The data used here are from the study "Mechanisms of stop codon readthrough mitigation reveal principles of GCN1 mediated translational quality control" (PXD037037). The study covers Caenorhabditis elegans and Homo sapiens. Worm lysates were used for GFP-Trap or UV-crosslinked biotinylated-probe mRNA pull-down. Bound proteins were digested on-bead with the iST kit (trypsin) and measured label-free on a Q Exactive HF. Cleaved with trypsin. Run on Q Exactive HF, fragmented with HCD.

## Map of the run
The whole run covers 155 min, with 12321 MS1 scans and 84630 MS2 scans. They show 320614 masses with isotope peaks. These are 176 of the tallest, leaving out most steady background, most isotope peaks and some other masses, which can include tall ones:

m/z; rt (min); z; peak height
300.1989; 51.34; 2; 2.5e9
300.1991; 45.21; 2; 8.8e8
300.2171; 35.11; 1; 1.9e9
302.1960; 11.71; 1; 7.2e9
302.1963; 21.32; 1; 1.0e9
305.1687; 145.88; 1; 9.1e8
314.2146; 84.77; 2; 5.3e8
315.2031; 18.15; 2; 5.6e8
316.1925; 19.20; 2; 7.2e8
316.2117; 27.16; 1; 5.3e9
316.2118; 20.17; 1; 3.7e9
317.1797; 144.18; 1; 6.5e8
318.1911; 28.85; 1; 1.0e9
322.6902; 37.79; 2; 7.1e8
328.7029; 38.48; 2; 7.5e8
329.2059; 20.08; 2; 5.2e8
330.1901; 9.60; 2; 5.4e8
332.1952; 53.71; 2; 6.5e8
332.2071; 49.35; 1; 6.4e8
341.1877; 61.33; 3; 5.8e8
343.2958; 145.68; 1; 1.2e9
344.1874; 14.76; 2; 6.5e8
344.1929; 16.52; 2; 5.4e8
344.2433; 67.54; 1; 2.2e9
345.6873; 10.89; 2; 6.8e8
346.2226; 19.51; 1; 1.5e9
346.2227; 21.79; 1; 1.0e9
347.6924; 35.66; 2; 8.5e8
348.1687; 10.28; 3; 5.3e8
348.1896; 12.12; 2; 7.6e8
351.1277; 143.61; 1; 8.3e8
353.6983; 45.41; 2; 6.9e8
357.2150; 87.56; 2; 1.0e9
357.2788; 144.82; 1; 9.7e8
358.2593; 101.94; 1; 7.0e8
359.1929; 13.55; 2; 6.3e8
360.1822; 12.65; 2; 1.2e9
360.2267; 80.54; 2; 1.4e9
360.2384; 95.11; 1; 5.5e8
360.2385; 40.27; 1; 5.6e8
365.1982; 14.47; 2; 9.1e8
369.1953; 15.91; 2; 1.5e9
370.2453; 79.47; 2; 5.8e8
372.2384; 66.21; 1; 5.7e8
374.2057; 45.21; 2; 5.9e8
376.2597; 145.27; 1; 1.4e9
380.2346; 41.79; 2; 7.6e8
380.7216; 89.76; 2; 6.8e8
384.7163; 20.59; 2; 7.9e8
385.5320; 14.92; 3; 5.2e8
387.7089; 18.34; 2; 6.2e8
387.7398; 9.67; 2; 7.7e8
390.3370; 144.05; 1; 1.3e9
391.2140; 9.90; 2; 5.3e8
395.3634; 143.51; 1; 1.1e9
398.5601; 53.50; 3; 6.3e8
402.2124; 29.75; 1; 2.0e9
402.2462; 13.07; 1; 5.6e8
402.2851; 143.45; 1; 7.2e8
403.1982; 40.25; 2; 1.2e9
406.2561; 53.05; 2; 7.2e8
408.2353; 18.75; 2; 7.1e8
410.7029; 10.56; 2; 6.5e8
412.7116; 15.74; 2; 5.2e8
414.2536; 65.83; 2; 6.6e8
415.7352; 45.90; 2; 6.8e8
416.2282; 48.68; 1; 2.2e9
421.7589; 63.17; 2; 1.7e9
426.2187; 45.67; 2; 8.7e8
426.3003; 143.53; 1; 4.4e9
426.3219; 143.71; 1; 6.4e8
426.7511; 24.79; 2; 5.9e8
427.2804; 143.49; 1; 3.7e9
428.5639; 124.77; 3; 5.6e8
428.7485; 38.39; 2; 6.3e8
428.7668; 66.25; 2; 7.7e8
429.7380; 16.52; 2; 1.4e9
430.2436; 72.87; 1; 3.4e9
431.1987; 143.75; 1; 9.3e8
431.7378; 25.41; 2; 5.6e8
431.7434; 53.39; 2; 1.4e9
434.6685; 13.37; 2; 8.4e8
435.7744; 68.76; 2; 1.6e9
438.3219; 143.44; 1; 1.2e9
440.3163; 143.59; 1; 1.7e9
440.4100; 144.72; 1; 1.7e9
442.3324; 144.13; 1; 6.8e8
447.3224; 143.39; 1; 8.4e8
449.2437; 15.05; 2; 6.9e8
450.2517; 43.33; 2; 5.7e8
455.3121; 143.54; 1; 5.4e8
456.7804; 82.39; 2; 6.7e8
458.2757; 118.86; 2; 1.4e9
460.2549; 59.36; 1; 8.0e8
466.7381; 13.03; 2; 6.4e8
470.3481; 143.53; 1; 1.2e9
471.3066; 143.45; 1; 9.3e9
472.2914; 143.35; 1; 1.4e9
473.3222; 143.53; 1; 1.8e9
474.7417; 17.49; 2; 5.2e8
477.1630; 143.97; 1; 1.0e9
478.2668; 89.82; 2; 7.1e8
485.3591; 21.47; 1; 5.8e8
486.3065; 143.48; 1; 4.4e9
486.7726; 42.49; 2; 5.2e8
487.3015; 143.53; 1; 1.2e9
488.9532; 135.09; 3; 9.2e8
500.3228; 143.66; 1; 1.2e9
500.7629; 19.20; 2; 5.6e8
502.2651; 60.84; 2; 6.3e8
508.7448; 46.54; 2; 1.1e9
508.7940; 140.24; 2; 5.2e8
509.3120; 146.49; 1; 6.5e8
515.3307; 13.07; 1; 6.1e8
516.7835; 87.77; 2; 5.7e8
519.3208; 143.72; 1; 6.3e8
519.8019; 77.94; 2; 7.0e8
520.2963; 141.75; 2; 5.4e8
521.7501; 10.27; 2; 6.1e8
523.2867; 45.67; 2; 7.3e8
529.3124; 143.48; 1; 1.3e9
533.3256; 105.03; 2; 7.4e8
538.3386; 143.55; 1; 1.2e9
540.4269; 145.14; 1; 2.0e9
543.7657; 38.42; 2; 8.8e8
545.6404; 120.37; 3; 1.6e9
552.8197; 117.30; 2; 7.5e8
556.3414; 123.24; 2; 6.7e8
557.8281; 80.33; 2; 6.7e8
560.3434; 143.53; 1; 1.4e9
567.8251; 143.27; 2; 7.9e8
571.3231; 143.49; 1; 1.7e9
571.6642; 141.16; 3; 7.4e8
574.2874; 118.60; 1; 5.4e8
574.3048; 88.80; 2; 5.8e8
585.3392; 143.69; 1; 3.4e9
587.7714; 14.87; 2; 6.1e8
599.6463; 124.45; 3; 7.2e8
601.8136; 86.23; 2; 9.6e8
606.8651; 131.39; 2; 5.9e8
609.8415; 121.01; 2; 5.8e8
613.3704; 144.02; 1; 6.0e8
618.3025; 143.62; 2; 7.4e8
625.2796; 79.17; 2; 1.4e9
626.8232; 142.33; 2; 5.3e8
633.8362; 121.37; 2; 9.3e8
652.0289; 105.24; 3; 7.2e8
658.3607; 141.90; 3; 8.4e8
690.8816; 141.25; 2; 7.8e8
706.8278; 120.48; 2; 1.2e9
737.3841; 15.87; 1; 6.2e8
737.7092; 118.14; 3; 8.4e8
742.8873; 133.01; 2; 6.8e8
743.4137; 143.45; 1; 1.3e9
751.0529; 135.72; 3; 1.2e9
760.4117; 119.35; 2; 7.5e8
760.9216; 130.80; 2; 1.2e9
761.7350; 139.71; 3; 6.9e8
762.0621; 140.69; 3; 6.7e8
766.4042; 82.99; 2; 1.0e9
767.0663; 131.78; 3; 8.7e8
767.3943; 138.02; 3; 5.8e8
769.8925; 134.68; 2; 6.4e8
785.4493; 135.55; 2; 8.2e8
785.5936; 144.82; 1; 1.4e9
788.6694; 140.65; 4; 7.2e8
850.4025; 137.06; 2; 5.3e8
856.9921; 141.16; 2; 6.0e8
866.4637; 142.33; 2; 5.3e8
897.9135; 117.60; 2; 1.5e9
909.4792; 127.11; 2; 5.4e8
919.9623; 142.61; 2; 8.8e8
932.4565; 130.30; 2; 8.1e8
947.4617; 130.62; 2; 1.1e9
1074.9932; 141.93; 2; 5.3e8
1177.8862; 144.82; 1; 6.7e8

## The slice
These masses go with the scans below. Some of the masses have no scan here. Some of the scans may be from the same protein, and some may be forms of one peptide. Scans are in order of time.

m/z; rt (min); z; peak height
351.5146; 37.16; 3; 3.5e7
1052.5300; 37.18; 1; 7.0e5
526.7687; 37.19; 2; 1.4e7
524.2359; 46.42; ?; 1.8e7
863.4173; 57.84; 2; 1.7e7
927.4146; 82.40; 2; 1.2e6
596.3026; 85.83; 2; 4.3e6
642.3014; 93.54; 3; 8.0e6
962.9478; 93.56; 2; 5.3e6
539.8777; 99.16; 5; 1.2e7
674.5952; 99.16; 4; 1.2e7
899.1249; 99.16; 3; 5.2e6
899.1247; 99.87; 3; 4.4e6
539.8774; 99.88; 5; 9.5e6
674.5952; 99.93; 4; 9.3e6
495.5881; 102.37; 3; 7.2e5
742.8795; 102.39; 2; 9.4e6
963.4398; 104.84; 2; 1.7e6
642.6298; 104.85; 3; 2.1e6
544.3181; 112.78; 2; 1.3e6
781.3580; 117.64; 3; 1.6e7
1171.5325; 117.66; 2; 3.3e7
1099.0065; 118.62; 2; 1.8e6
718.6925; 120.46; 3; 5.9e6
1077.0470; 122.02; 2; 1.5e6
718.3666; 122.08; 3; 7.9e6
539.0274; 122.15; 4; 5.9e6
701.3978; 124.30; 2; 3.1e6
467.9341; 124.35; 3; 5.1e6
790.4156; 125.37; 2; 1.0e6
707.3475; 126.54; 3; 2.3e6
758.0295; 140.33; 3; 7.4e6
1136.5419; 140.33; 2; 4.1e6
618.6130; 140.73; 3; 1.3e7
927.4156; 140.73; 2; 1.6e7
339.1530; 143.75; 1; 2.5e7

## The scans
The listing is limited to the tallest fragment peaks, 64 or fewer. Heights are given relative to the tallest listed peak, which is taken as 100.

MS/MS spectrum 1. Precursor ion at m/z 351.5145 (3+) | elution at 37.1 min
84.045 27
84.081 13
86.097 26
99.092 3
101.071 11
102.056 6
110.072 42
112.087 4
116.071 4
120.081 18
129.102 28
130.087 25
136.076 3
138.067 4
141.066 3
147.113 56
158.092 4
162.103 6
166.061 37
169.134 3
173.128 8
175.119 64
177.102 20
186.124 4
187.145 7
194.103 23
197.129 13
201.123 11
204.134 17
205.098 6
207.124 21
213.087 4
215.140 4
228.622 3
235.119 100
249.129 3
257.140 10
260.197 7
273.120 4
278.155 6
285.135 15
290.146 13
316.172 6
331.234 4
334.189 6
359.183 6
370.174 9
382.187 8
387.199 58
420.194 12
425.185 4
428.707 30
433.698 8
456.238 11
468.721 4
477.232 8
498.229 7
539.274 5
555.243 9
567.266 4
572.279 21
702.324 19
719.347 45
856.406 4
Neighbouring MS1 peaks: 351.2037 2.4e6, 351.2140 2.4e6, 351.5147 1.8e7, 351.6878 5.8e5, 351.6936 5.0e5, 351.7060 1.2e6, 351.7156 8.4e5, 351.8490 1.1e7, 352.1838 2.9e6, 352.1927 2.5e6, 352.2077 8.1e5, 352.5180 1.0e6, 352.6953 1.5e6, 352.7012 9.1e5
Marked peaks: 175.119 is y1 | 290.146 is y2 | 387.199 is y3 | 194.103 is y3^2+ | 572.279 is y5 | 719.347 is y6 | 856.406 is y7 | 428.707 is y7^2+ | 477.232 is y8^2+ | 197.129 is b2 | 334.189 is b3 | 158.092 is y1-NH3 | 273.120 is y2-NH3 | 370.174 is y3-NH3 | 498.229 is y4-NH3 | 249.129 is y4-H2O^2+ | 702.324 is y6-NH3 | 420.194 is y7-NH3^2+ | 468.721 is y8-NH3^2+ | 169.134 is a2 | 177.102 is internal FG-CO | 205.098 is internal FG | 207.124 is internal PH-CO | 213.087 is internal PD | 235.119 is internal PH | 257.140 is internal HF-CO | 285.135 is internal HF | 382.187 is internal PHF | 567.266 is internal PHFGQ | 84.045 is imm. Q-NH3 | 101.071 is imm. Q | 110.072 is imm. H | 112.087 is imm. R-NH3 | 120.081 is imm. F
Matches:
1. VPHFGQPDR, probability 0.99

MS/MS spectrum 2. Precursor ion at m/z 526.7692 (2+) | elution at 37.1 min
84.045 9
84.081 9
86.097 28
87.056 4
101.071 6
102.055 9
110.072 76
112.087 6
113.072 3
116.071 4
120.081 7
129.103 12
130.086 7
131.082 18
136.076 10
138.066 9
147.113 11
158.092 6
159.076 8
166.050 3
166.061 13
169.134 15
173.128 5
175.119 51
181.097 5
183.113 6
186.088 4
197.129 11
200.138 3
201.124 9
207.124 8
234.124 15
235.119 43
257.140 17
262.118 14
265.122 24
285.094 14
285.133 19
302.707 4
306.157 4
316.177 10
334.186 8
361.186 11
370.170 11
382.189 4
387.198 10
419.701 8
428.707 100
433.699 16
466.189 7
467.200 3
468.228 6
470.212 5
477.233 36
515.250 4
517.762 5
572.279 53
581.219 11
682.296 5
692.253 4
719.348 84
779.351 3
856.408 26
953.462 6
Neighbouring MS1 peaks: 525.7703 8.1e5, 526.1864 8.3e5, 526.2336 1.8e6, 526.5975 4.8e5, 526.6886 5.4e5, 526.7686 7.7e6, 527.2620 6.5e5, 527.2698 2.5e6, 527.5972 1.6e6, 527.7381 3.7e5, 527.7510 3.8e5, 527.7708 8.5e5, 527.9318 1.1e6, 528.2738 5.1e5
Same neutral mass as scan 1, at another charge and at about the same time. The peaks in common include that scan's b3, y1, y3, y5, y6, y7, y7^2+ and y8^2+.
Marked peaks: 175.119 is y1 | 387.198 is y3 | 572.279 is y5 | 719.348 is y6 | 856.408 is y7 | 428.707 is y7^2+ | 953.462 is y8 | 477.233 is y8^2+ | 197.129 is b2 | 334.186 is b3 | 158.092 is y1-NH3 | 370.170 is y3-NH3 | 419.701 is y7-H2O^2+ | 468.228 is y8-H2O^2+ | 316.177 is b3-H2O | 169.134 is a2 | 517.762 is parent-H2O^2+ | 186.088 is internal GQ | 207.124 is internal PH-CO | 235.119 is internal PH | 257.140 is internal HF-CO | 285.133 is internal HF | 382.189 is internal PHF | 470.212 is internal HFGQ | 84.045 is imm. Q-NH3 | 101.071 is imm. Q | 110.072 is imm. H | 112.087 is imm. R-NH3 | 120.081 is imm. F
Matches:
1. VPHFGQPDR, probability 0.99

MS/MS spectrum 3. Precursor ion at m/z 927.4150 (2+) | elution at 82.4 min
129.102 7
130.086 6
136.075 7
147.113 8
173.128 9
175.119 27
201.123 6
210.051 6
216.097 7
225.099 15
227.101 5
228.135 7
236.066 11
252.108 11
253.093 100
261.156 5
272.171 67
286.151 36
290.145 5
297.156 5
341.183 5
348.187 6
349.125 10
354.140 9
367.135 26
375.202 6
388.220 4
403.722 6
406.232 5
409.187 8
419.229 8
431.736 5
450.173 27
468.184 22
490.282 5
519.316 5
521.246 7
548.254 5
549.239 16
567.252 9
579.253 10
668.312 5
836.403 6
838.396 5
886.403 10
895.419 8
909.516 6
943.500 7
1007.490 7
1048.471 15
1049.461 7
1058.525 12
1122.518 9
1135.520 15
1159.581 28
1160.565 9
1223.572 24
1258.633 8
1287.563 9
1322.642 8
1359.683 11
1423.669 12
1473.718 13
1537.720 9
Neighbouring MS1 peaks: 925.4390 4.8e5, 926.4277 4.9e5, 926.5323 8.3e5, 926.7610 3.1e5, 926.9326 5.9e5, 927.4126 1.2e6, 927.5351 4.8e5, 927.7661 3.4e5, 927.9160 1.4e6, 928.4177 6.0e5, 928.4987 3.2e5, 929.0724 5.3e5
Marked peaks: 175.119 is y1 | 490.282 is y4 | 1287.563 is y11 | 253.093 is b2 | 367.135 is b3 | 468.184 is b4 | 567.252 is b5 | 1223.572 is y11-CH4SO | 1322.642 is y12-CH4SO | 349.125 is b3-H2O | 450.173 is b4-H2O | 549.239 is b5-H2O | 225.099 is a2 | 895.419 is parent-CH4SO^2+
Matches:
1. DHNTVTDM[+15.9949]SSM[+15.9949]IALMR, probability 0.80

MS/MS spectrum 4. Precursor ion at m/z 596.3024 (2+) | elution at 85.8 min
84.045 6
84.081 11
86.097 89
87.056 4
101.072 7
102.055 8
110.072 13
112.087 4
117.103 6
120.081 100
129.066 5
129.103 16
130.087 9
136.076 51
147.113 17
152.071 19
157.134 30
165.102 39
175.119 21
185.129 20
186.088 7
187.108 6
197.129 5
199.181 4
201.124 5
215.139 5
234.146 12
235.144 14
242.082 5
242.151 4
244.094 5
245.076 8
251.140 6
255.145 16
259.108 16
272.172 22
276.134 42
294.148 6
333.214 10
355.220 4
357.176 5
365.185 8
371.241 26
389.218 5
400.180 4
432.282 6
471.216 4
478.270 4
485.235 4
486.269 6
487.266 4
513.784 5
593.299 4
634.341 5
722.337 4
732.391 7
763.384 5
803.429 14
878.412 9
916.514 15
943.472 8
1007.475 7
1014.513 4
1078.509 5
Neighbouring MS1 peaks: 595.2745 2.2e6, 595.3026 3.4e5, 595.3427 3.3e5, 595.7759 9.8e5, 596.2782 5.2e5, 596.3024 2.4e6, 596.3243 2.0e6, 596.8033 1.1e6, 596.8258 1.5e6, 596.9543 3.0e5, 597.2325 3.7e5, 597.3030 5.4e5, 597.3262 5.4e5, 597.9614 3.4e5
Marked peaks: 147.113 is y1 | 294.148 is y2 | 365.185 is y3 | 478.270 is y4 | 593.299 is y5 | 722.337 is y6 | 1007.475 is y9 | 1078.509 is y10 | 185.129 is b2 | 242.151 is b3 | 357.176 is b4 | 129.103 is y1-H2O | 130.087 is y1-NH3 | 943.472 is y9-CH4SO | 1014.513 is y10-CH4SO | 157.134 is a2 | 244.094 is internal AGD | 84.045 is imm. E-H2O | 84.081 is imm. K-NH3 | 86.097 is imm. L/I | 102.055 is imm. E
Matches:
1. IAGDLEDLAM[+15.9949]K, probability 0.99

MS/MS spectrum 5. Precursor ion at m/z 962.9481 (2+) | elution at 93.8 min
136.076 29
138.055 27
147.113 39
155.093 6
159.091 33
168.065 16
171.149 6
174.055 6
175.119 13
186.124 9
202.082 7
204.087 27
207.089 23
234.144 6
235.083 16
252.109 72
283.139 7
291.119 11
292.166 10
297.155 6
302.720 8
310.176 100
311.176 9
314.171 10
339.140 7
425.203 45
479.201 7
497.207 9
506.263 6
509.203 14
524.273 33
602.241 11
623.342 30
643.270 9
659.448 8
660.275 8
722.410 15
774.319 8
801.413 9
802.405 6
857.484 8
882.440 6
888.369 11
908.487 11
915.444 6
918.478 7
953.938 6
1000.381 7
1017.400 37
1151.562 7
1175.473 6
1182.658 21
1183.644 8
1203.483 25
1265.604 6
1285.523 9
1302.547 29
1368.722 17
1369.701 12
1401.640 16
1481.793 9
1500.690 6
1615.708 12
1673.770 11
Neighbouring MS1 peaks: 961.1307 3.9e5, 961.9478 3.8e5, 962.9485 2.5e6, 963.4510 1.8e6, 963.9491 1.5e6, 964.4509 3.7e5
Marked peaks: 147.113 is y1 | 310.176 is y2 | 425.203 is y3 | 524.273 is y4 | 623.342 is y5 | 722.410 is y6 | 908.487 is y7 | 1151.562 is y9 | 1265.604 is y10 | 1673.770 is y14 | 252.109 is b2 | 339.140 is b3 | 497.207 is b5 | 660.275 is b6 | 774.319 is b7 | 888.369 is b8 | 1017.400 is b9 | 509.203 is b9^2+ | 1203.483 is b10 | 602.241 is b10^2+ | 1302.547 is b11 | 1401.640 is b12 | 1500.690 is b13 | 1615.708 is b14 | 292.166 is y2-H2O | 506.263 is y4-H2O | 235.083 is b2-NH3 | 479.201 is b5-H2O | 1000.381 is b9-NH3 | 1285.523 is b11-NH3 | 643.270 is b11-NH3^2+ | 953.938 is parent-H2O^2+ | 202.082 is internal NS | 314.171 is internal VVD | 136.076 is imm. Y | 159.091 is imm. W
Matches:
1. HNSGTYNNEWVVVDYK, probability 0.99

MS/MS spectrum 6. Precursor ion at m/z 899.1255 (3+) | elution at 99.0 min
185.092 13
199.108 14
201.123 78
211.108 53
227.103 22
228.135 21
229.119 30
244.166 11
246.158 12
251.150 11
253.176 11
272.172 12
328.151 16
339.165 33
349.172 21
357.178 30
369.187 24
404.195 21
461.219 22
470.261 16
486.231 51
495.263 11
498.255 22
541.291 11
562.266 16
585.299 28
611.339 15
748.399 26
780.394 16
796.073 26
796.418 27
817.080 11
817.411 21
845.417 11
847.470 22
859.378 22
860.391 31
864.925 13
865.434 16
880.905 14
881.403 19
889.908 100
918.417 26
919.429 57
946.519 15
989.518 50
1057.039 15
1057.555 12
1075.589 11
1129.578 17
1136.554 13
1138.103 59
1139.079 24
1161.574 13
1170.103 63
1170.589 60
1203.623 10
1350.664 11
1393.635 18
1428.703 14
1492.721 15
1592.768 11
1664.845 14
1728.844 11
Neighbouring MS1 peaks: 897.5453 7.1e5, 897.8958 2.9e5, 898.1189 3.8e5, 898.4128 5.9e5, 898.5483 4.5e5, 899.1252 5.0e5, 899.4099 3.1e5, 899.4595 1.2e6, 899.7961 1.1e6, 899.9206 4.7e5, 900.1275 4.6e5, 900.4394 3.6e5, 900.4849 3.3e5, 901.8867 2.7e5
Marked peaks: 349.172 is y3 | 486.231 is y4 | 585.299 is y5 | 989.518 is y9 | 495.263 is y9^2+ | 1136.554 is y10 | 1393.635 is y12 | 1492.721 is y13 | 1728.844 is y15 | 864.925 is y15^2+ | 1057.039 is y19^2+ | 1170.103 is y21^2+ | 229.119 is b2 | 357.178 is b3 | 1203.623 is b11 | 780.394 is b14^2+ | 1664.845 is y15-CH4SO | 1161.574 is y21-NH3^2+ | 211.108 is b2-H2O | 339.165 is b3-H2O | 845.417 is b15-NH3^2+ | 201.123 is a2 | 328.151 is internal PET | 498.255 is internal PETGI | 611.339 is internal PETGII | 865.434 is y15^2+ M+1
Matches:
1. EVQPETGIIHVVEQM[+15.9949]PGHIVHSDK, probability 0.90

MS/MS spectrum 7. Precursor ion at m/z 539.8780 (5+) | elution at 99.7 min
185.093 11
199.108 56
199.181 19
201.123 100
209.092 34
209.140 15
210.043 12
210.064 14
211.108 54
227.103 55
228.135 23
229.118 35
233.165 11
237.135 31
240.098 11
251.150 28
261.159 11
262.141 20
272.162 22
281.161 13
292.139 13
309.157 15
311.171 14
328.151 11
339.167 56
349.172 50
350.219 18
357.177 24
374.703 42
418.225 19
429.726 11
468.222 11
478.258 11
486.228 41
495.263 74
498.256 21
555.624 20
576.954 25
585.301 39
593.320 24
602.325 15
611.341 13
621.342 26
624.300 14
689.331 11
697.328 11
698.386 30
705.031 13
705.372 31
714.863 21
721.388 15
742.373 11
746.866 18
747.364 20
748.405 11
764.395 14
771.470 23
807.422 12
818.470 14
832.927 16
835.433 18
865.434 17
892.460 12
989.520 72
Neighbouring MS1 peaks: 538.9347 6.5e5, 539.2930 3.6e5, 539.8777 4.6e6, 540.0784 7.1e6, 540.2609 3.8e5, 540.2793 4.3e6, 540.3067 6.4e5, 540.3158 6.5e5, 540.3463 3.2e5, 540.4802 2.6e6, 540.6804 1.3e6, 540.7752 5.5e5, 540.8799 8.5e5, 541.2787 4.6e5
Same neutral mass as scan 6, at another charge. The peaks in common include that scan's b2, b3, y3, y4, y5, y9 and y9^2+.
Marked peaks: 262.141 is y2 | 349.172 is y3 | 486.228 is y4 | 585.301 is y5 | 698.386 is y6 | 835.433 is y7 | 418.225 is y7^2+ | 892.460 is y8 | 989.520 is y9 | 495.263 is y9^2+ | 697.328 is y12^2+ | 746.866 is y13^2+ | 576.954 is y15^3+ | 705.031 is y19^3+ | 229.118 is b2 | 357.177 is b3 | 602.325 is b11^2+ | 468.222 is y4-H2O | 624.300 is y11-NH3^2+ | 714.863 is y13-CH4SO^2+ | 211.108 is b2-H2O | 339.167 is b3-H2O | 593.320 is b11-H2O^2+ | 201.123 is a2 | 199.108 is internal PE-CO | 209.092 is internal PE-H2O | 209.140 is internal HV-CO | 227.103 is internal PE | 228.135 is internal VQ | 237.135 is internal HV | 251.150 is internal IH | 272.162 is internal TGI | 292.139 is internal PGH | 328.151 is internal PET | 350.219 is internal IHV | 498.256 is internal PETGI | 611.341 is internal PETGII | 747.364 is y13^2+ M+1
Matches:
1. EVQPETGIIHVVEQM[+15.9949]PGHIVHSDK, probability 0.99

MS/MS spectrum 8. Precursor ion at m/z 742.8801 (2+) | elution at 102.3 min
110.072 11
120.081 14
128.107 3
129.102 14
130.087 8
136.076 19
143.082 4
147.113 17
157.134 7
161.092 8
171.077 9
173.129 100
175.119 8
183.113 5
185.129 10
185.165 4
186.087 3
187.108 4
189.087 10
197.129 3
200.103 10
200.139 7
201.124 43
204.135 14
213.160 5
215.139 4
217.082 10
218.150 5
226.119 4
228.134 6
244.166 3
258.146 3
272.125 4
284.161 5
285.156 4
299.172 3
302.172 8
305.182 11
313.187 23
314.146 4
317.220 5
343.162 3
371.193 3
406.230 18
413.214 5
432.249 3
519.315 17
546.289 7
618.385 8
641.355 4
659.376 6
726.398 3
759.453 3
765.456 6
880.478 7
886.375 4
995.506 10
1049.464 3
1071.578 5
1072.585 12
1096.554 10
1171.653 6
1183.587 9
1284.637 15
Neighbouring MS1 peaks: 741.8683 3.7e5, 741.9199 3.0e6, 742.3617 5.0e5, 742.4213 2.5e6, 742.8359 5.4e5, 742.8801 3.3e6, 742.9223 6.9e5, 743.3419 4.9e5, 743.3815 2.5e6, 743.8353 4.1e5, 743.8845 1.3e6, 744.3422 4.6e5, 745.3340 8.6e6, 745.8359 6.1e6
Marked peaks: 147.113 is y1 | 218.150 is y2 | 305.182 is y3 | 406.230 is y4 | 519.315 is y5 | 618.385 is y6 | 765.456 is y7 | 880.478 is y8 | 995.506 is y9 | 1096.554 is y10 | 1183.587 is y11 | 1284.637 is y12 | 201.124 is b2 | 302.172 is b3 | 129.102 is y1-H2O | 130.087 is y1-NH3 | 200.139 is y2-H2O | 183.113 is b2-H2O | 284.161 is b3-H2O | 371.193 is b4-H2O | 173.129 is a2 | 161.092 is internal TS-CO | 171.077 is internal TS-H2O | 185.165 is internal VL-CO | 189.087 is internal TS | 197.129 is internal IT-H2O | 213.160 is internal VL | 215.139 is internal IT | 217.082 is internal TD | 120.081 is imm. F
Matches:
1. SITSTDDFVLTSAK, probability 0.99

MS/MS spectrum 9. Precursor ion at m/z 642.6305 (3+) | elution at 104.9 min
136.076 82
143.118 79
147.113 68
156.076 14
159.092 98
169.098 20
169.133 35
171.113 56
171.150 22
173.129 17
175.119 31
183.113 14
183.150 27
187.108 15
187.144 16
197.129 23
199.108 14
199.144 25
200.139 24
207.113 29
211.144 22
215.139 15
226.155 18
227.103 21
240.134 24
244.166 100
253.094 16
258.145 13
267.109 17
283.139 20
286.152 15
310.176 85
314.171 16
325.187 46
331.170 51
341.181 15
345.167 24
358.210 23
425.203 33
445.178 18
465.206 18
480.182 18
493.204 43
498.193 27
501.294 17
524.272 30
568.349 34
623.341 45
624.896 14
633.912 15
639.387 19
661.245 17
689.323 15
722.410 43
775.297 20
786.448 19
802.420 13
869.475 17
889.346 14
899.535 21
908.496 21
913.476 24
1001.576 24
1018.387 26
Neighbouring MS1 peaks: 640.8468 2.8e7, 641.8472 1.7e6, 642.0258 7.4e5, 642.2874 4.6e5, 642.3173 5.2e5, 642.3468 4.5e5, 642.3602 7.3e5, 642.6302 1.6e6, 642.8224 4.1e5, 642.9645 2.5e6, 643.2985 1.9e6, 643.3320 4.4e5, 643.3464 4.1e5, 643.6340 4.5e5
Relative to scan 5, the neutral mass is about 0.99 Da heavier. Shared peaks include scan 5's y1, y2, y3, y4, y5, y6 and y7. Moved by the same mass: scan 5's b2 to 253.094, b5 to 498.193, b7 to 775.297, b8 to 889.346, b9 to 1018.387.
Marked peaks: 147.113 is y1 | 310.176 is y2 | 425.203 is y3 | 524.272 is y4 | 623.341 is y5 | 722.410 is y6 | 908.496 is y7 | 253.094 is b2 | 498.193 is b5 | 775.297 is b7 | 889.346 is b8 | 445.178 is b8^2+ | 1018.387 is b9 | 480.182 is b5-H2O | 314.171 is internal VVD | 493.204 is internal TYNN | 136.076 is imm. Y | 159.092 is imm. W
Matches:
1. HN[+0.9840]SGTYNNEWVVVDYK, probability 0.98

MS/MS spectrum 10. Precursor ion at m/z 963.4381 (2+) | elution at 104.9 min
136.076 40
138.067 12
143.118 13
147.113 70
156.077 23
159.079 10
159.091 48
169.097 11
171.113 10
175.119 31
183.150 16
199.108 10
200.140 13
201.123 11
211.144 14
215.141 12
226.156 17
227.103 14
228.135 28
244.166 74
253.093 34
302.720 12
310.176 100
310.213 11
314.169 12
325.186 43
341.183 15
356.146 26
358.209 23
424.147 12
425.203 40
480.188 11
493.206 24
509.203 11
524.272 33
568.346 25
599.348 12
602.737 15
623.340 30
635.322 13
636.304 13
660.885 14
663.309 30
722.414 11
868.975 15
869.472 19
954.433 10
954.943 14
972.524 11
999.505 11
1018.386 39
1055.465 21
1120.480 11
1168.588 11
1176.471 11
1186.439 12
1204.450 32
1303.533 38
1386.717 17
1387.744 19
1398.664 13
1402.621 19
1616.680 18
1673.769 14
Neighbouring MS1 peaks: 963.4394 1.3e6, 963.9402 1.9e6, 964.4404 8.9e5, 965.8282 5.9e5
Same neutral mass as scan 9, at another charge and at about the same time. Recurring here: scan 9's b2, b9, y1, y2, y3, y4, y5 and y6.
Marked peaks: 147.113 is y1 | 310.176 is y2 | 425.203 is y3 | 524.272 is y4 | 623.340 is y5 | 722.414 is y6 | 1673.769 is y14 | 253.093 is b2 | 1018.386 is b9 | 602.737 is b10^2+ | 1303.533 is b11 | 480.188 is b5-H2O | 954.433 is parent-H2O^2+ | 314.169 is internal VVD | 493.206 is internal TYNN | 136.076 is imm. Y | 159.091 is imm. W | 954.943 is parent-H2O^2+ M+1
Matches:
1. HN[+0.9840]SGTYNNEWVVVDYK, probability 0.99

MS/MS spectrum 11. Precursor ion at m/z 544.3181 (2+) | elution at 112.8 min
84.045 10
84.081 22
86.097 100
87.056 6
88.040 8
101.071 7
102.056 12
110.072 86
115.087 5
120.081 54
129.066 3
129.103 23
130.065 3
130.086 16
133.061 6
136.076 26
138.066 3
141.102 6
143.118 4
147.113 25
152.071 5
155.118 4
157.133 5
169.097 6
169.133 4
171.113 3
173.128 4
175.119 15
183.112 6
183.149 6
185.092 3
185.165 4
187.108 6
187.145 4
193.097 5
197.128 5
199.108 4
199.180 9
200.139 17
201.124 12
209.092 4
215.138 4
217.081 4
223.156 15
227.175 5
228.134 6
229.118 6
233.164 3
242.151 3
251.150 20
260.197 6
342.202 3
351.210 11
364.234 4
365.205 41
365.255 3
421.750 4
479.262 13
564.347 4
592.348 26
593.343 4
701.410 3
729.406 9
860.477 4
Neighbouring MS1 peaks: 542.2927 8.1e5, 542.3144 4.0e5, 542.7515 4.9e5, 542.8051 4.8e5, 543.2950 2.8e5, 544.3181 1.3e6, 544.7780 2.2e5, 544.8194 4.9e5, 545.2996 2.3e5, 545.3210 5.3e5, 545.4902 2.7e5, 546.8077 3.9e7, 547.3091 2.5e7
Marked peaks: 133.061 is y1 | 251.150 is b2 | 364.234 is b3 | 479.262 is b4 | 592.348 is b5 | 729.406 is b6 | 365.205 is b6^2+ | 421.750 is b7^2+ | 228.134 is y2-H2O | 229.118 is y2-NH3 | 342.202 is y3-NH3 | 223.156 is a2 | 564.347 is a5 | 701.410 is a6 | 199.180 is internal LI-CO | 227.175 is internal LI | 86.097 is imm. L/I | 87.056 is imm. N | 88.040 is imm. D | 110.072 is imm. H
Matches:
1. HLIDLHIIN, probability 0.99

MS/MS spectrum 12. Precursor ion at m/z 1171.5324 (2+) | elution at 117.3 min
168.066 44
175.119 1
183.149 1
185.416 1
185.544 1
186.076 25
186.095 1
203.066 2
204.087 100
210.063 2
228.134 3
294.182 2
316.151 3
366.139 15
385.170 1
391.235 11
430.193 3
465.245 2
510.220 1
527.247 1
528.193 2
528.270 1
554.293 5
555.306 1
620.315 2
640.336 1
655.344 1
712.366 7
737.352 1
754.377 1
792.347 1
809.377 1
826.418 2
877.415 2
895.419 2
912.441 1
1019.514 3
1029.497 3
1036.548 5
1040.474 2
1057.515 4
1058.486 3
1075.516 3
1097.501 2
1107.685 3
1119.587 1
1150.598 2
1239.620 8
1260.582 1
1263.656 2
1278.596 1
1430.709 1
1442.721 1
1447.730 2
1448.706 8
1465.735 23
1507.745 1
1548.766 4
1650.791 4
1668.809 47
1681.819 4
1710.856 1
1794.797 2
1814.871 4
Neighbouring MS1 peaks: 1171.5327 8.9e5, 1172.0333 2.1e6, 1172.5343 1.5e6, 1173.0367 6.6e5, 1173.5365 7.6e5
Marked peaks: 294.182 is y2 | 391.235 is y3 | 554.293 is y4 | 655.344 is y5 | 712.366 is y6 | 826.418 is y7 | 1036.548 is y9 | 1150.598 is y10 | 1263.656 is y11 | 203.066 is b2 | 316.151 is b3 | 430.193 is b4 | 527.247 is b5 | 640.336 is b6 | 754.377 is b7 | 912.441 is b9 | 1075.516 is b10 | 809.377 is y7-NH3 | 1019.514 is y9-NH3 | 510.220 is b5-NH3 | 737.352 is b7-NH3 | 895.419 is b9-NH3 | 1057.515 is b10-H2O | 1058.486 is b10-NH3 | 168.066 is oxonium HexNAc-2H2O | 186.076 is oxonium HexNAc-H2O | 204.087 is oxonium HexNAc | 366.139 is oxonium HexHexNAc | 528.193 is oxonium Hex2HexNAc | 1465.735 is Y0 | 1668.809 is Y1 | 1814.871 is Y1+Fuc | 228.134 is internal LN
Matches:
1. SDLNPLN[+876.3223]GTYPFK, probability 0.90

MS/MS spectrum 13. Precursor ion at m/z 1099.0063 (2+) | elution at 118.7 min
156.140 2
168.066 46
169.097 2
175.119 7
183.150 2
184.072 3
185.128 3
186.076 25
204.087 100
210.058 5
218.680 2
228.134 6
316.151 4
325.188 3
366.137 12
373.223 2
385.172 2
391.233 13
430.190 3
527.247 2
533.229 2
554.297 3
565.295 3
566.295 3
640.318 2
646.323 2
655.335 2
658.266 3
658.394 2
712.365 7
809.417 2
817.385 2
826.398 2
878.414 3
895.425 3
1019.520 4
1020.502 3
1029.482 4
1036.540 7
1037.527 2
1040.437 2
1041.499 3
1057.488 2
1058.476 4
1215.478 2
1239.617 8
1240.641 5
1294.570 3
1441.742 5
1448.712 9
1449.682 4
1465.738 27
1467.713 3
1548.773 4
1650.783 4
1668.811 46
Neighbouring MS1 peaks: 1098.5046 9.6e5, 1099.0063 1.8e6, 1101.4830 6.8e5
Marked peaks: 391.233 is y3 | 554.297 is y4 | 655.335 is y5 | 712.365 is y6 | 826.398 is y7 | 1036.540 is y9 | 316.151 is b3 | 430.190 is b4 | 527.247 is b5 | 640.318 is b6 | 373.223 is y3-H2O | 1019.520 is y9-NH3 | 895.425 is b9-NH3 | 1057.488 is b10-H2O | 1058.476 is b10-NH3 | 168.066 is oxonium HexNAc-2H2O | 186.076 is oxonium HexNAc-H2O | 204.087 is oxonium HexNAc | 366.137 is oxonium HexHexNAc | 1465.738 is Y0 | 1668.811 is Y1 | 228.134 is internal LN | 325.188 is internal LNP
Matches:
1. SDLNPLN[+730.2644]GTYPFK selected as M+1, probability 0.90

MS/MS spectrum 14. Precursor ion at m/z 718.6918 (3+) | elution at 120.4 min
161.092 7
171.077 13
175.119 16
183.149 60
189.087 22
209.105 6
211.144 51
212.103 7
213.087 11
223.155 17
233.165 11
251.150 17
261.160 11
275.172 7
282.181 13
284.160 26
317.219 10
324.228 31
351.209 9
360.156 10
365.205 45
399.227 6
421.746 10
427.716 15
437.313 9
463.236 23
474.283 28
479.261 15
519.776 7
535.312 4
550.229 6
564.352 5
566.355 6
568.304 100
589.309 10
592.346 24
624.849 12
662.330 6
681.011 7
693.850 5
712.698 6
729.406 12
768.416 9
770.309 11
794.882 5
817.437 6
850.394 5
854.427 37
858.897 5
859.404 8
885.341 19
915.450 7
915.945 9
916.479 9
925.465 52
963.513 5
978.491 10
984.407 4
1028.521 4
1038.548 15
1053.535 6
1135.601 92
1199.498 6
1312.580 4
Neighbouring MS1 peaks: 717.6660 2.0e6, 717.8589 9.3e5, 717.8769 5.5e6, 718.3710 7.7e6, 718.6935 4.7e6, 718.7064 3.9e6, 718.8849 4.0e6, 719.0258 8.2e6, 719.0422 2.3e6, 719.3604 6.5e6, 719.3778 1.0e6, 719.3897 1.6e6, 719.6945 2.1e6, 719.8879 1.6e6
Relative to scan 11, the neutral mass is about 1066.43 Da heavier. The peaks in common include scan 11's b2, b4, b5, b6, b6^2+ and b7^2+. Shifted by that mass: scan 11's y1 to 1199.498 (y11 here).
Marked peaks: 275.172 is y3 | 550.229 is y5 | 770.309 is y7 | 885.341 is y8 | 984.407 is y9 | 1199.498 is y11 | 1312.580 is y12 | 251.150 is b2 | 479.261 is b4 | 592.346 is b5 | 729.406 is b6 | 365.205 is b6^2+ | 421.746 is b7^2+ | 535.312 is b9^2+ | 223.155 is a2 | 564.352 is a5
Matches:
1. HLIDLHIINTVN[+0.9840]GYC[+57.0215]DGAK, probability 0.99

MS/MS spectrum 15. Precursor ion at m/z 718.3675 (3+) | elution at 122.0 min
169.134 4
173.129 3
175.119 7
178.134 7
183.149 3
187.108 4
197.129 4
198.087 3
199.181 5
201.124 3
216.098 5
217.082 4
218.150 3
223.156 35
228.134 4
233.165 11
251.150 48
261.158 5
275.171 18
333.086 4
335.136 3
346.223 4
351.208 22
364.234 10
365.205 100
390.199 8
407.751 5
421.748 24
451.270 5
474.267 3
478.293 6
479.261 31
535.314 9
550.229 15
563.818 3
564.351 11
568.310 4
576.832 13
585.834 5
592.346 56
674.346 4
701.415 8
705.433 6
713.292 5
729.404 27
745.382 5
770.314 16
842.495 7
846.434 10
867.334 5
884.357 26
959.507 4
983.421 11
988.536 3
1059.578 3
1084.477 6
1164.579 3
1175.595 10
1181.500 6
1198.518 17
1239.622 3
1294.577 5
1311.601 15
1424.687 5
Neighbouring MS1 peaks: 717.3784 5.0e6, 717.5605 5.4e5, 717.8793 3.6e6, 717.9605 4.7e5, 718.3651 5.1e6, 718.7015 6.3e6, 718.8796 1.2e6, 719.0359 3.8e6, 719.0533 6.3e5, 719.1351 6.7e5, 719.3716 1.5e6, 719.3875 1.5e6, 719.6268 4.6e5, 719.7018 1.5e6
Relative to scan 14, the neutral mass is about 0.97 Da lighter. The peaks in common include scan 14's b5, b6, b6^2+, b7^2+, b9^2+, y3, y5 and y7. Shifted by that mass: scan 14's y8 to 884.357, y9 to 983.421, y11 to 1198.518, y12 to 1311.601.
Marked peaks: 218.150 is y2 | 275.171 is y3 | 390.199 is y4 | 550.229 is y5 | 713.292 is y6 | 770.314 is y7 | 884.357 is y8 | 983.421 is y9 | 1084.477 is y10 | 1198.518 is y11 | 1311.601 is y12 | 1424.687 is y13 | 251.150 is b2 | 364.234 is b3 | 479.261 is b4 | 592.346 is b5 | 729.404 is b6 | 365.205 is b6^2+ | 842.495 is b7 | 421.748 is b7^2+ | 478.293 is b8^2+ | 535.314 is b9^2+ | 585.834 is b10^2+ | 201.124 is y2-NH3 | 867.334 is y8-NH3 | 1181.500 is y11-NH3 | 1294.577 is y12-NH3 | 346.223 is b3-H2O | 576.832 is b10-H2O^2+ | 223.156 is a2 | 451.270 is a4 | 564.351 is a5 | 198.087 is internal NT-H2O | 216.098 is internal NT | 228.134 is internal IN | 333.086 is internal C[+57.0215]DG | 335.136 is internal NGY
Matches:
1. HLIDLHIINTVNGYC[+57.0215]DGAK, probability 0.99

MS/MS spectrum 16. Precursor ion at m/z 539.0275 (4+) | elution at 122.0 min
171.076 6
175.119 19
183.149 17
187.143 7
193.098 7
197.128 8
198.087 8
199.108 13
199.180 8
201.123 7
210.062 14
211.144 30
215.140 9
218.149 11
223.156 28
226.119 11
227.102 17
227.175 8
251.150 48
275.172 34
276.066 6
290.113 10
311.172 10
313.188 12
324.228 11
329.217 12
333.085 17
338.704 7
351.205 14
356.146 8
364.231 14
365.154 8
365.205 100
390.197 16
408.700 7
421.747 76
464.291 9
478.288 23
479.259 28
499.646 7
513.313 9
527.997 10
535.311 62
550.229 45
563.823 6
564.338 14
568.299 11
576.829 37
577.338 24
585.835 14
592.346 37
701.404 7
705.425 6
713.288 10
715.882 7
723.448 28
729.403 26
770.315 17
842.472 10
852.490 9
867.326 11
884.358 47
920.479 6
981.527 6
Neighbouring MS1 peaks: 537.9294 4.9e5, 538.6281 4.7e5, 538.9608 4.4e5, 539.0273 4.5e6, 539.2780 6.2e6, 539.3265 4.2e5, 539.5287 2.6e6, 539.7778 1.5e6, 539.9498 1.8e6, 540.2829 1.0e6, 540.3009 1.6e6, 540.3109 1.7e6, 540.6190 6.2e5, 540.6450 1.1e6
Same neutral mass as scan 15, at another charge and at about the same time. The peaks in common include that scan's b10^2+, y2, y3, y4, y5, y6, y7 and y8.
Marked peaks: 218.149 is y2 | 275.172 is y3 | 390.197 is y4 | 550.229 is y5 | 713.288 is y6 | 770.315 is y7 | 884.358 is y8 | 251.150 is b2 | 364.231 is b3 | 479.259 is b4 | 592.346 is b5 | 729.403 is b6 | 365.205 is b6^2+ | 421.747 is b7^2+ | 478.288 is b8^2+ | 535.311 is b9^2+ | 585.835 is b10^2+ | 201.123 is y2-NH3 | 867.326 is y8-NH3 | 576.829 is b10-H2O^2+ | 223.156 is a2 | 701.404 is a6 | 199.180 is internal LI-CO | 227.175 is internal LI | 276.066 is internal C[+57.0215]D | 333.085 is internal C[+57.0215]DG
Matches:
1. HLIDLHIINTVNGYC[+57.0215]DGAK, probability 0.99

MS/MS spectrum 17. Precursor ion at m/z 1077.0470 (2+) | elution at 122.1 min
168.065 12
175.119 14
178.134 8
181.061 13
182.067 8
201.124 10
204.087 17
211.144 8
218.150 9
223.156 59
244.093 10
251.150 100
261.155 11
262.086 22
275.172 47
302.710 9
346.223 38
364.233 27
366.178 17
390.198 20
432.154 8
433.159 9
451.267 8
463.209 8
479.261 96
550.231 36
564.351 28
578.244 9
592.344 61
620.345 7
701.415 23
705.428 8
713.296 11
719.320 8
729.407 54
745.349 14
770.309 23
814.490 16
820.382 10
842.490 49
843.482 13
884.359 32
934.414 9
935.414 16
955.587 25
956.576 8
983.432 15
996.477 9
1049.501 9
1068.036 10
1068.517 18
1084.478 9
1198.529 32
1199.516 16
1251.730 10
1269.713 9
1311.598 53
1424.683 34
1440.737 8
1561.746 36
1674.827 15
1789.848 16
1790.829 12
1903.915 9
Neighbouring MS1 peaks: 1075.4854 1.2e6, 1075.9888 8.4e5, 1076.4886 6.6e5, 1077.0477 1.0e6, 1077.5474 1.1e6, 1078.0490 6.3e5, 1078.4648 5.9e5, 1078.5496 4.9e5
Same neutral mass as scan 15, in a different charge state and at about the same time. Shared peaks include scan 15's y6, y7, y8, y9, y10, y11, y12 and y13.
Marked peaks: 218.150 is y2 | 275.172 is y3 | 390.198 is y4 | 550.231 is y5 | 713.296 is y6 | 770.309 is y7 | 884.359 is y8 | 983.432 is y9 | 1084.478 is y10 | 1198.529 is y11 | 1311.598 is y12 | 1424.683 is y13 | 1561.746 is y14 | 1674.827 is y15 | 1789.848 is y16 | 251.150 is b2 | 364.233 is b3 | 479.261 is b4 | 592.344 is b5 | 729.407 is b6 | 842.490 is b7 | 955.587 is b8 | 1269.713 is b11 | 201.124 is y2-NH3 | 346.223 is b3-H2O | 1251.730 is b11-H2O | 223.156 is a2 | 451.267 is a4 | 564.351 is a5 | 814.490 is a7 | 1068.036 is parent-H2O^2+ | 1068.517 is parent-NH3^2+ | 244.093 is internal DGA | 366.178 is internal DLH
Matches:
1. HLIDLHIINTVNGYC[+57.0215]DGAK, probability 0.99

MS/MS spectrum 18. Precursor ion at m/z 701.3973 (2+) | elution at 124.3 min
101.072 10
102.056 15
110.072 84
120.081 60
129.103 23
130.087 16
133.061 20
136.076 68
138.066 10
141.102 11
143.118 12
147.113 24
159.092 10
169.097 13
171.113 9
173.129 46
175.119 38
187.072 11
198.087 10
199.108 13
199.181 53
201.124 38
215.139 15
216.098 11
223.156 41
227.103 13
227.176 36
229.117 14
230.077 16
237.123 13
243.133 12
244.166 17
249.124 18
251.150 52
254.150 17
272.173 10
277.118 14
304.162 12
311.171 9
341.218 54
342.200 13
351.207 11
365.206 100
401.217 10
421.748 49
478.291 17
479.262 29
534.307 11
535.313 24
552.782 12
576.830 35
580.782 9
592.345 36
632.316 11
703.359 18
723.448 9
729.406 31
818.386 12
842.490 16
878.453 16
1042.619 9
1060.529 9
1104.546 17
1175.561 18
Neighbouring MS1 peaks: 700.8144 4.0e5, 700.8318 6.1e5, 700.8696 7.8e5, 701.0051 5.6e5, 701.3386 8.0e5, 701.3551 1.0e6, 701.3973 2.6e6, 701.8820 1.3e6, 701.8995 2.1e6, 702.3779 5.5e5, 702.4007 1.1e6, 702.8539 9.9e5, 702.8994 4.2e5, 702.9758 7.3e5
Against scan 11, this peptide measures about 314.16 Da heavier. The peaks in common include that scan's b2, b4, b5, b6, b6^2+, b7^2+ and y1.
Marked peaks: 133.061 is y1 | 251.150 is b2 | 479.262 is b4 | 592.345 is b5 | 729.406 is b6 | 365.206 is b6^2+ | 842.490 is b7 | 421.748 is b7^2+ | 478.291 is b8^2+ | 535.313 is b9^2+ | 576.830 is b10-H2O^2+ | 223.156 is a2 | 341.218 is internal IIN | 342.200 is internal LID | 110.072 is imm. H
Matches:
1. HLIDLHIINTVN, probability 0.99

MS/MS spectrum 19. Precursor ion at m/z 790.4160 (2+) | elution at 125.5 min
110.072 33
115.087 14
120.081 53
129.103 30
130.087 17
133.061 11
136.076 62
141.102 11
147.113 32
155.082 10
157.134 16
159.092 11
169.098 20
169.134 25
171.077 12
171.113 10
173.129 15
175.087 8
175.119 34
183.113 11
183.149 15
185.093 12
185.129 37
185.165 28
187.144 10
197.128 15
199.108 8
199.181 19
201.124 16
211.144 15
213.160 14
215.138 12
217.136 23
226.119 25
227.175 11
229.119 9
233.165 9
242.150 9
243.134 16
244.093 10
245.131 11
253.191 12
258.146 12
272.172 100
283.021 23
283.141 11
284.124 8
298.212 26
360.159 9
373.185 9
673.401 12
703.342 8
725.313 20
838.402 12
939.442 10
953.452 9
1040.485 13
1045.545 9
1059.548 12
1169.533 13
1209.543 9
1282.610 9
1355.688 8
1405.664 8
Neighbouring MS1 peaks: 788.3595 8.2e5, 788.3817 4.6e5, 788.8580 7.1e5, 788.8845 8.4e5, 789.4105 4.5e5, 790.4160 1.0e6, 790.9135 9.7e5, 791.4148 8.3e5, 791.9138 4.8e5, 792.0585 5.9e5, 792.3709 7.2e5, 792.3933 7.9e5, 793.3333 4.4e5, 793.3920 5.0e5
Marked peaks: 147.113 is y1 | 725.313 is y6 | 838.402 is y7 | 939.442 is y8 | 1040.485 is y9 | 1169.533 is y10 | 1282.610 is y11 | 185.129 is b2 | 298.212 is b3 | 129.103 is y1-H2O | 130.087 is y1-NH3 | 258.146 is y2-H2O | 157.134 is a2 | 136.076 is imm. Y
Matches:
1. LAILETTIGN[+0.9840]YNEK, probability 0.55
2. LAILETTIGNYN[+0.9840]EK, probability 0.40

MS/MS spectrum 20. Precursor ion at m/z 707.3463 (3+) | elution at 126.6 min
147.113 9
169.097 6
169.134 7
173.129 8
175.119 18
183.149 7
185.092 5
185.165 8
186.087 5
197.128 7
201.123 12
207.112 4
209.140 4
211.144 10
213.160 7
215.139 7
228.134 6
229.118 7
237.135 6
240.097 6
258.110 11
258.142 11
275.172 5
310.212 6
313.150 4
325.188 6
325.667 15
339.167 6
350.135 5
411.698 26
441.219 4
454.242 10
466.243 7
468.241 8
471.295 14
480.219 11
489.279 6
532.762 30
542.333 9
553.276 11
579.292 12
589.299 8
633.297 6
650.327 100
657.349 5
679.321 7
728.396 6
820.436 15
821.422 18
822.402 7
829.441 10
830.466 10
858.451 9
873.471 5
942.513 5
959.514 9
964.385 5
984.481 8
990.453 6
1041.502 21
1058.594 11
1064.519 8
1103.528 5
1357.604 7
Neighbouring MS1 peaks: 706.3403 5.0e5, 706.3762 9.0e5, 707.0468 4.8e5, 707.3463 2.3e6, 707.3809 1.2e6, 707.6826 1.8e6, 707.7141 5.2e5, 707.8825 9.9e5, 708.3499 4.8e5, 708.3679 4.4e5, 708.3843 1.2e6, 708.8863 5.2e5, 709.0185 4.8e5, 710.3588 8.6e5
Marked peaks: 175.119 is y1 | 466.243 is y4 | 553.276 is y5 | 650.327 is y6 | 325.667 is y6^2+ | 820.436 is y8 | 480.219 is b4 | 579.292 is b5 | 821.422 is b7 | 984.481 is b8 | 1041.502 is b9 | 679.321 is b12^2+ | 633.297 is y6-NH3 | 313.150 is internal PSGA
Matches:
1. DNIHVEIYGMQGIPSGAYR, probability 0.99

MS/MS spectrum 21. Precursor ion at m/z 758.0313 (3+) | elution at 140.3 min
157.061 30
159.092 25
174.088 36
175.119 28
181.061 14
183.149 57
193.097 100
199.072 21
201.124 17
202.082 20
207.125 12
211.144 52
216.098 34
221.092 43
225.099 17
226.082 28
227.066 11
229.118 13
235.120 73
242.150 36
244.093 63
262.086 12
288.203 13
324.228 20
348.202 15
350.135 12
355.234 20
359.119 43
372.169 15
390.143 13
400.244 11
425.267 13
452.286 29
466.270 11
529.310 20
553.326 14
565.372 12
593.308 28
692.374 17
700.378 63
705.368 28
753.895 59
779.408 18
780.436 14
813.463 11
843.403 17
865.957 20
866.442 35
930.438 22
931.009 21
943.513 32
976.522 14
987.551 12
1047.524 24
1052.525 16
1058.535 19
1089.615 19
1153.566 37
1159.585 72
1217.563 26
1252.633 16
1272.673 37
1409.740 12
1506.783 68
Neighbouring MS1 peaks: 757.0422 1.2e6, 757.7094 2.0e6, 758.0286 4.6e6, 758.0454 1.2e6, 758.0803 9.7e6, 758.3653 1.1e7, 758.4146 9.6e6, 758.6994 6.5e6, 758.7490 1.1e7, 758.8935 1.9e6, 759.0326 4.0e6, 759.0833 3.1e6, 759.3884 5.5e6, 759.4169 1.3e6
Marked peaks: 175.119 is y1 | 288.203 is y2 | 593.308 is y5 | 843.403 is y7 | 930.438 is y8 | 1217.563 is y10 | 244.093 is b2 | 359.119 is b3 | 529.310 is y5-CH4SO | 692.374 is y6-CH4SO | 779.408 is y7-CH4SO | 866.442 is y8-CH4SO | 1153.566 is y10-CH4SO | 1252.633 is y11-CH4SO | 226.082 is b2-H2O | 227.066 is b2-NH3 | 216.098 is a2 | 159.092 is imm. W
Matches:
1. NEDILFSHVTWSSYGTM[+15.9949]LR, probability 0.90
Likely also present: GYEFSENNQILYIPHFTAK/3 at m/z 757.71, with 221.092 is b2 | 350.135 is b3 | 466.270 is y4 | 700.378 is y6 | 813.463 is y7 | 976.522 is y8 | 1089.615 is y9

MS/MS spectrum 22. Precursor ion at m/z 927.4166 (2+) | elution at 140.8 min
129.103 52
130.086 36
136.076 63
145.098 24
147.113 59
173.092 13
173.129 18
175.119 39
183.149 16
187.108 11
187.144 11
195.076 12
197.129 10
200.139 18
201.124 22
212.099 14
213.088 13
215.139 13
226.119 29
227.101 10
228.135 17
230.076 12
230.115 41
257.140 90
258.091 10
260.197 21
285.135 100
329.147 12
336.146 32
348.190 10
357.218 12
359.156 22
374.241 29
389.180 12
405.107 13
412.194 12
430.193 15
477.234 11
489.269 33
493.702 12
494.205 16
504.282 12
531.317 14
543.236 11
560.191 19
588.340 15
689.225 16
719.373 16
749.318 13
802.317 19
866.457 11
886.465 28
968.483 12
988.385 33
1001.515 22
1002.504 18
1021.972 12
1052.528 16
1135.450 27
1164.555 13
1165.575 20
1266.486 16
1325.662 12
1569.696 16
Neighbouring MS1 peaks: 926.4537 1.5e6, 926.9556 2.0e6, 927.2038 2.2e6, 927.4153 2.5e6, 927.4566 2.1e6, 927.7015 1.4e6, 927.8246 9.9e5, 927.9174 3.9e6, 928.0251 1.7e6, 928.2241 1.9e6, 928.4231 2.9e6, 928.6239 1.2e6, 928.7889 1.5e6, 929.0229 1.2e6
Marked peaks: 147.113 is y1 | 260.197 is y2 | 374.241 is y3 | 489.269 is y4 | 588.340 is y5 | 719.373 is y6 | 866.457 is y7 | 1052.528 is y9 | 1165.575 is y10 | 1569.696 is y13 | 285.135 is b2 | 560.191 is b4 | 689.225 is b5 | 802.317 is b6 | 988.385 is b8 | 1135.450 is b9 | 1266.486 is b10 | 129.103 is y1-H2O | 130.086 is y1-NH3 | 357.218 is y3-NH3 | 257.140 is a2 | 200.139 is internal NL-CO | 228.135 is internal NL | 230.076 is internal DN | 329.147 is internal VDN | 405.107 is internal C[+57.0215]DE
Matches:
1. HFC[+57.0215]DELGEFMVDNLK, probability 0.99

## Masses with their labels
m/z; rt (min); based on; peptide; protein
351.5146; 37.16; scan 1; VPHFGQPDR; Y37D8A.2
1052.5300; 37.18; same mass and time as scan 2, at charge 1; VPHFGQPDR; Y37D8A.2
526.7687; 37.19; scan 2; VPHFGQPDR; Y37D8A.2
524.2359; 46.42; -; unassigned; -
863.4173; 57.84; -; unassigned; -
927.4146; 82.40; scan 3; DHNTVTDM[+15.9949]SSM[+15.9949]IALMR (uncertain); Y37D8A.2, if the peptide is right
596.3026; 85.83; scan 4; IAGDLEDLAM[+15.9949]K; Y37D8A.2
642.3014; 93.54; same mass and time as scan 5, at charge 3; HNSGTYNNEWVVVDYK; Y37D8A.2
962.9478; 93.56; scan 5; HNSGTYNNEWVVVDYK; Y37D8A.2
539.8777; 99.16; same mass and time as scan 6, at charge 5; EVQPETGIIHVVEQM[+15.9949]PGHIVHSDK; Y37D8A.2
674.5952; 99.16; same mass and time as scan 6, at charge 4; EVQPETGIIHVVEQM[+15.9949]PGHIVHSDK; Y37D8A.2
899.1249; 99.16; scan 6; EVQPETGIIHVVEQM[+15.9949]PGHIVHSDK; Y37D8A.2
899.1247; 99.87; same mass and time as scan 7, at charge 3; EVQPETGIIHVVEQM[+15.9949]PGHIVHSDK; Y37D8A.2
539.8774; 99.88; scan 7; EVQPETGIIHVVEQM[+15.9949]PGHIVHSDK; Y37D8A.2
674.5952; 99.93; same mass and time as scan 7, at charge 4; EVQPETGIIHVVEQM[+15.9949]PGHIVHSDK; Y37D8A.2
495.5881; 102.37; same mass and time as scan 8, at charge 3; SITSTDDFVLTSAK; Y37D8A.2
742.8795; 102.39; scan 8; SITSTDDFVLTSAK; Y37D8A.2
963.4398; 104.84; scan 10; HN[+0.9840]SGTYNNEWVVVDYK; Y37D8A.2
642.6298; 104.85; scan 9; HN[+0.9840]SGTYNNEWVVVDYK; Y37D8A.2
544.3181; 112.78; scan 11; HLIDLHIIN; Y37D8A.2
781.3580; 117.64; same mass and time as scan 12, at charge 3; SDLNPLN[+876.3223]GTYPFK; Y37D8A.2
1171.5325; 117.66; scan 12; SDLNPLN[+876.3223]GTYPFK; Y37D8A.2
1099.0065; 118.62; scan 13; SDLNPLN[+730.2644]GTYPFK selected as M+1; Y37D8A.2
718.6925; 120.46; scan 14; HLIDLHIINTVN[+0.9840]GYC[+57.0215]DGAK; Y37D8A.2
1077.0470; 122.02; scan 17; HLIDLHIINTVNGYC[+57.0215]DGAK; Y37D8A.2
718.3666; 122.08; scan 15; HLIDLHIINTVNGYC[+57.0215]DGAK; Y37D8A.2
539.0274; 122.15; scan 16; HLIDLHIINTVNGYC[+57.0215]DGAK; Y37D8A.2
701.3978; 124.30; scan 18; HLIDLHIINTVN; Y37D8A.2
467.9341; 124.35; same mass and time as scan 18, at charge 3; HLIDLHIINTVN; Y37D8A.2
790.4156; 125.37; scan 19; LAILETTIGN[+0.9840]YNEK (site uncertain); Y37D8A.2
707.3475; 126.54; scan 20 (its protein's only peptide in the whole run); DNIHVEIYGMQGIPSGAYR; znf-207 (rests on one peptide)
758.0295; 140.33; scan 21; NEDILFSHVTWSSYGTM[+15.9949]LR; Y37D8A.2
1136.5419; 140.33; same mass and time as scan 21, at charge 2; NEDILFSHVTWSSYGTM[+15.9949]LR; Y37D8A.2
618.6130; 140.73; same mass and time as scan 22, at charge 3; HFC[+57.0215]DELGEFMVDNLK; Y37D8A.2
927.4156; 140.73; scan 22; HFC[+57.0215]DELGEFMVDNLK; Y37D8A.2
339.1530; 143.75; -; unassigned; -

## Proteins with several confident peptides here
- Scans 1, 2, 4, 5, 6, 7, 8, 9, 10, 11, 12, 13, 14, 15, 16, 17, 18, 19, 21 and 22: 12 peptides of Putative phospholipase B-like 1 (Y37D8A.2, Q9XWV2). These scans cover residues 97-130, 185-195, 222-240, 264-291, 327-342, 349-372, 467-479 and 532-540 of its 571 residues. Scan 3 may belong here too.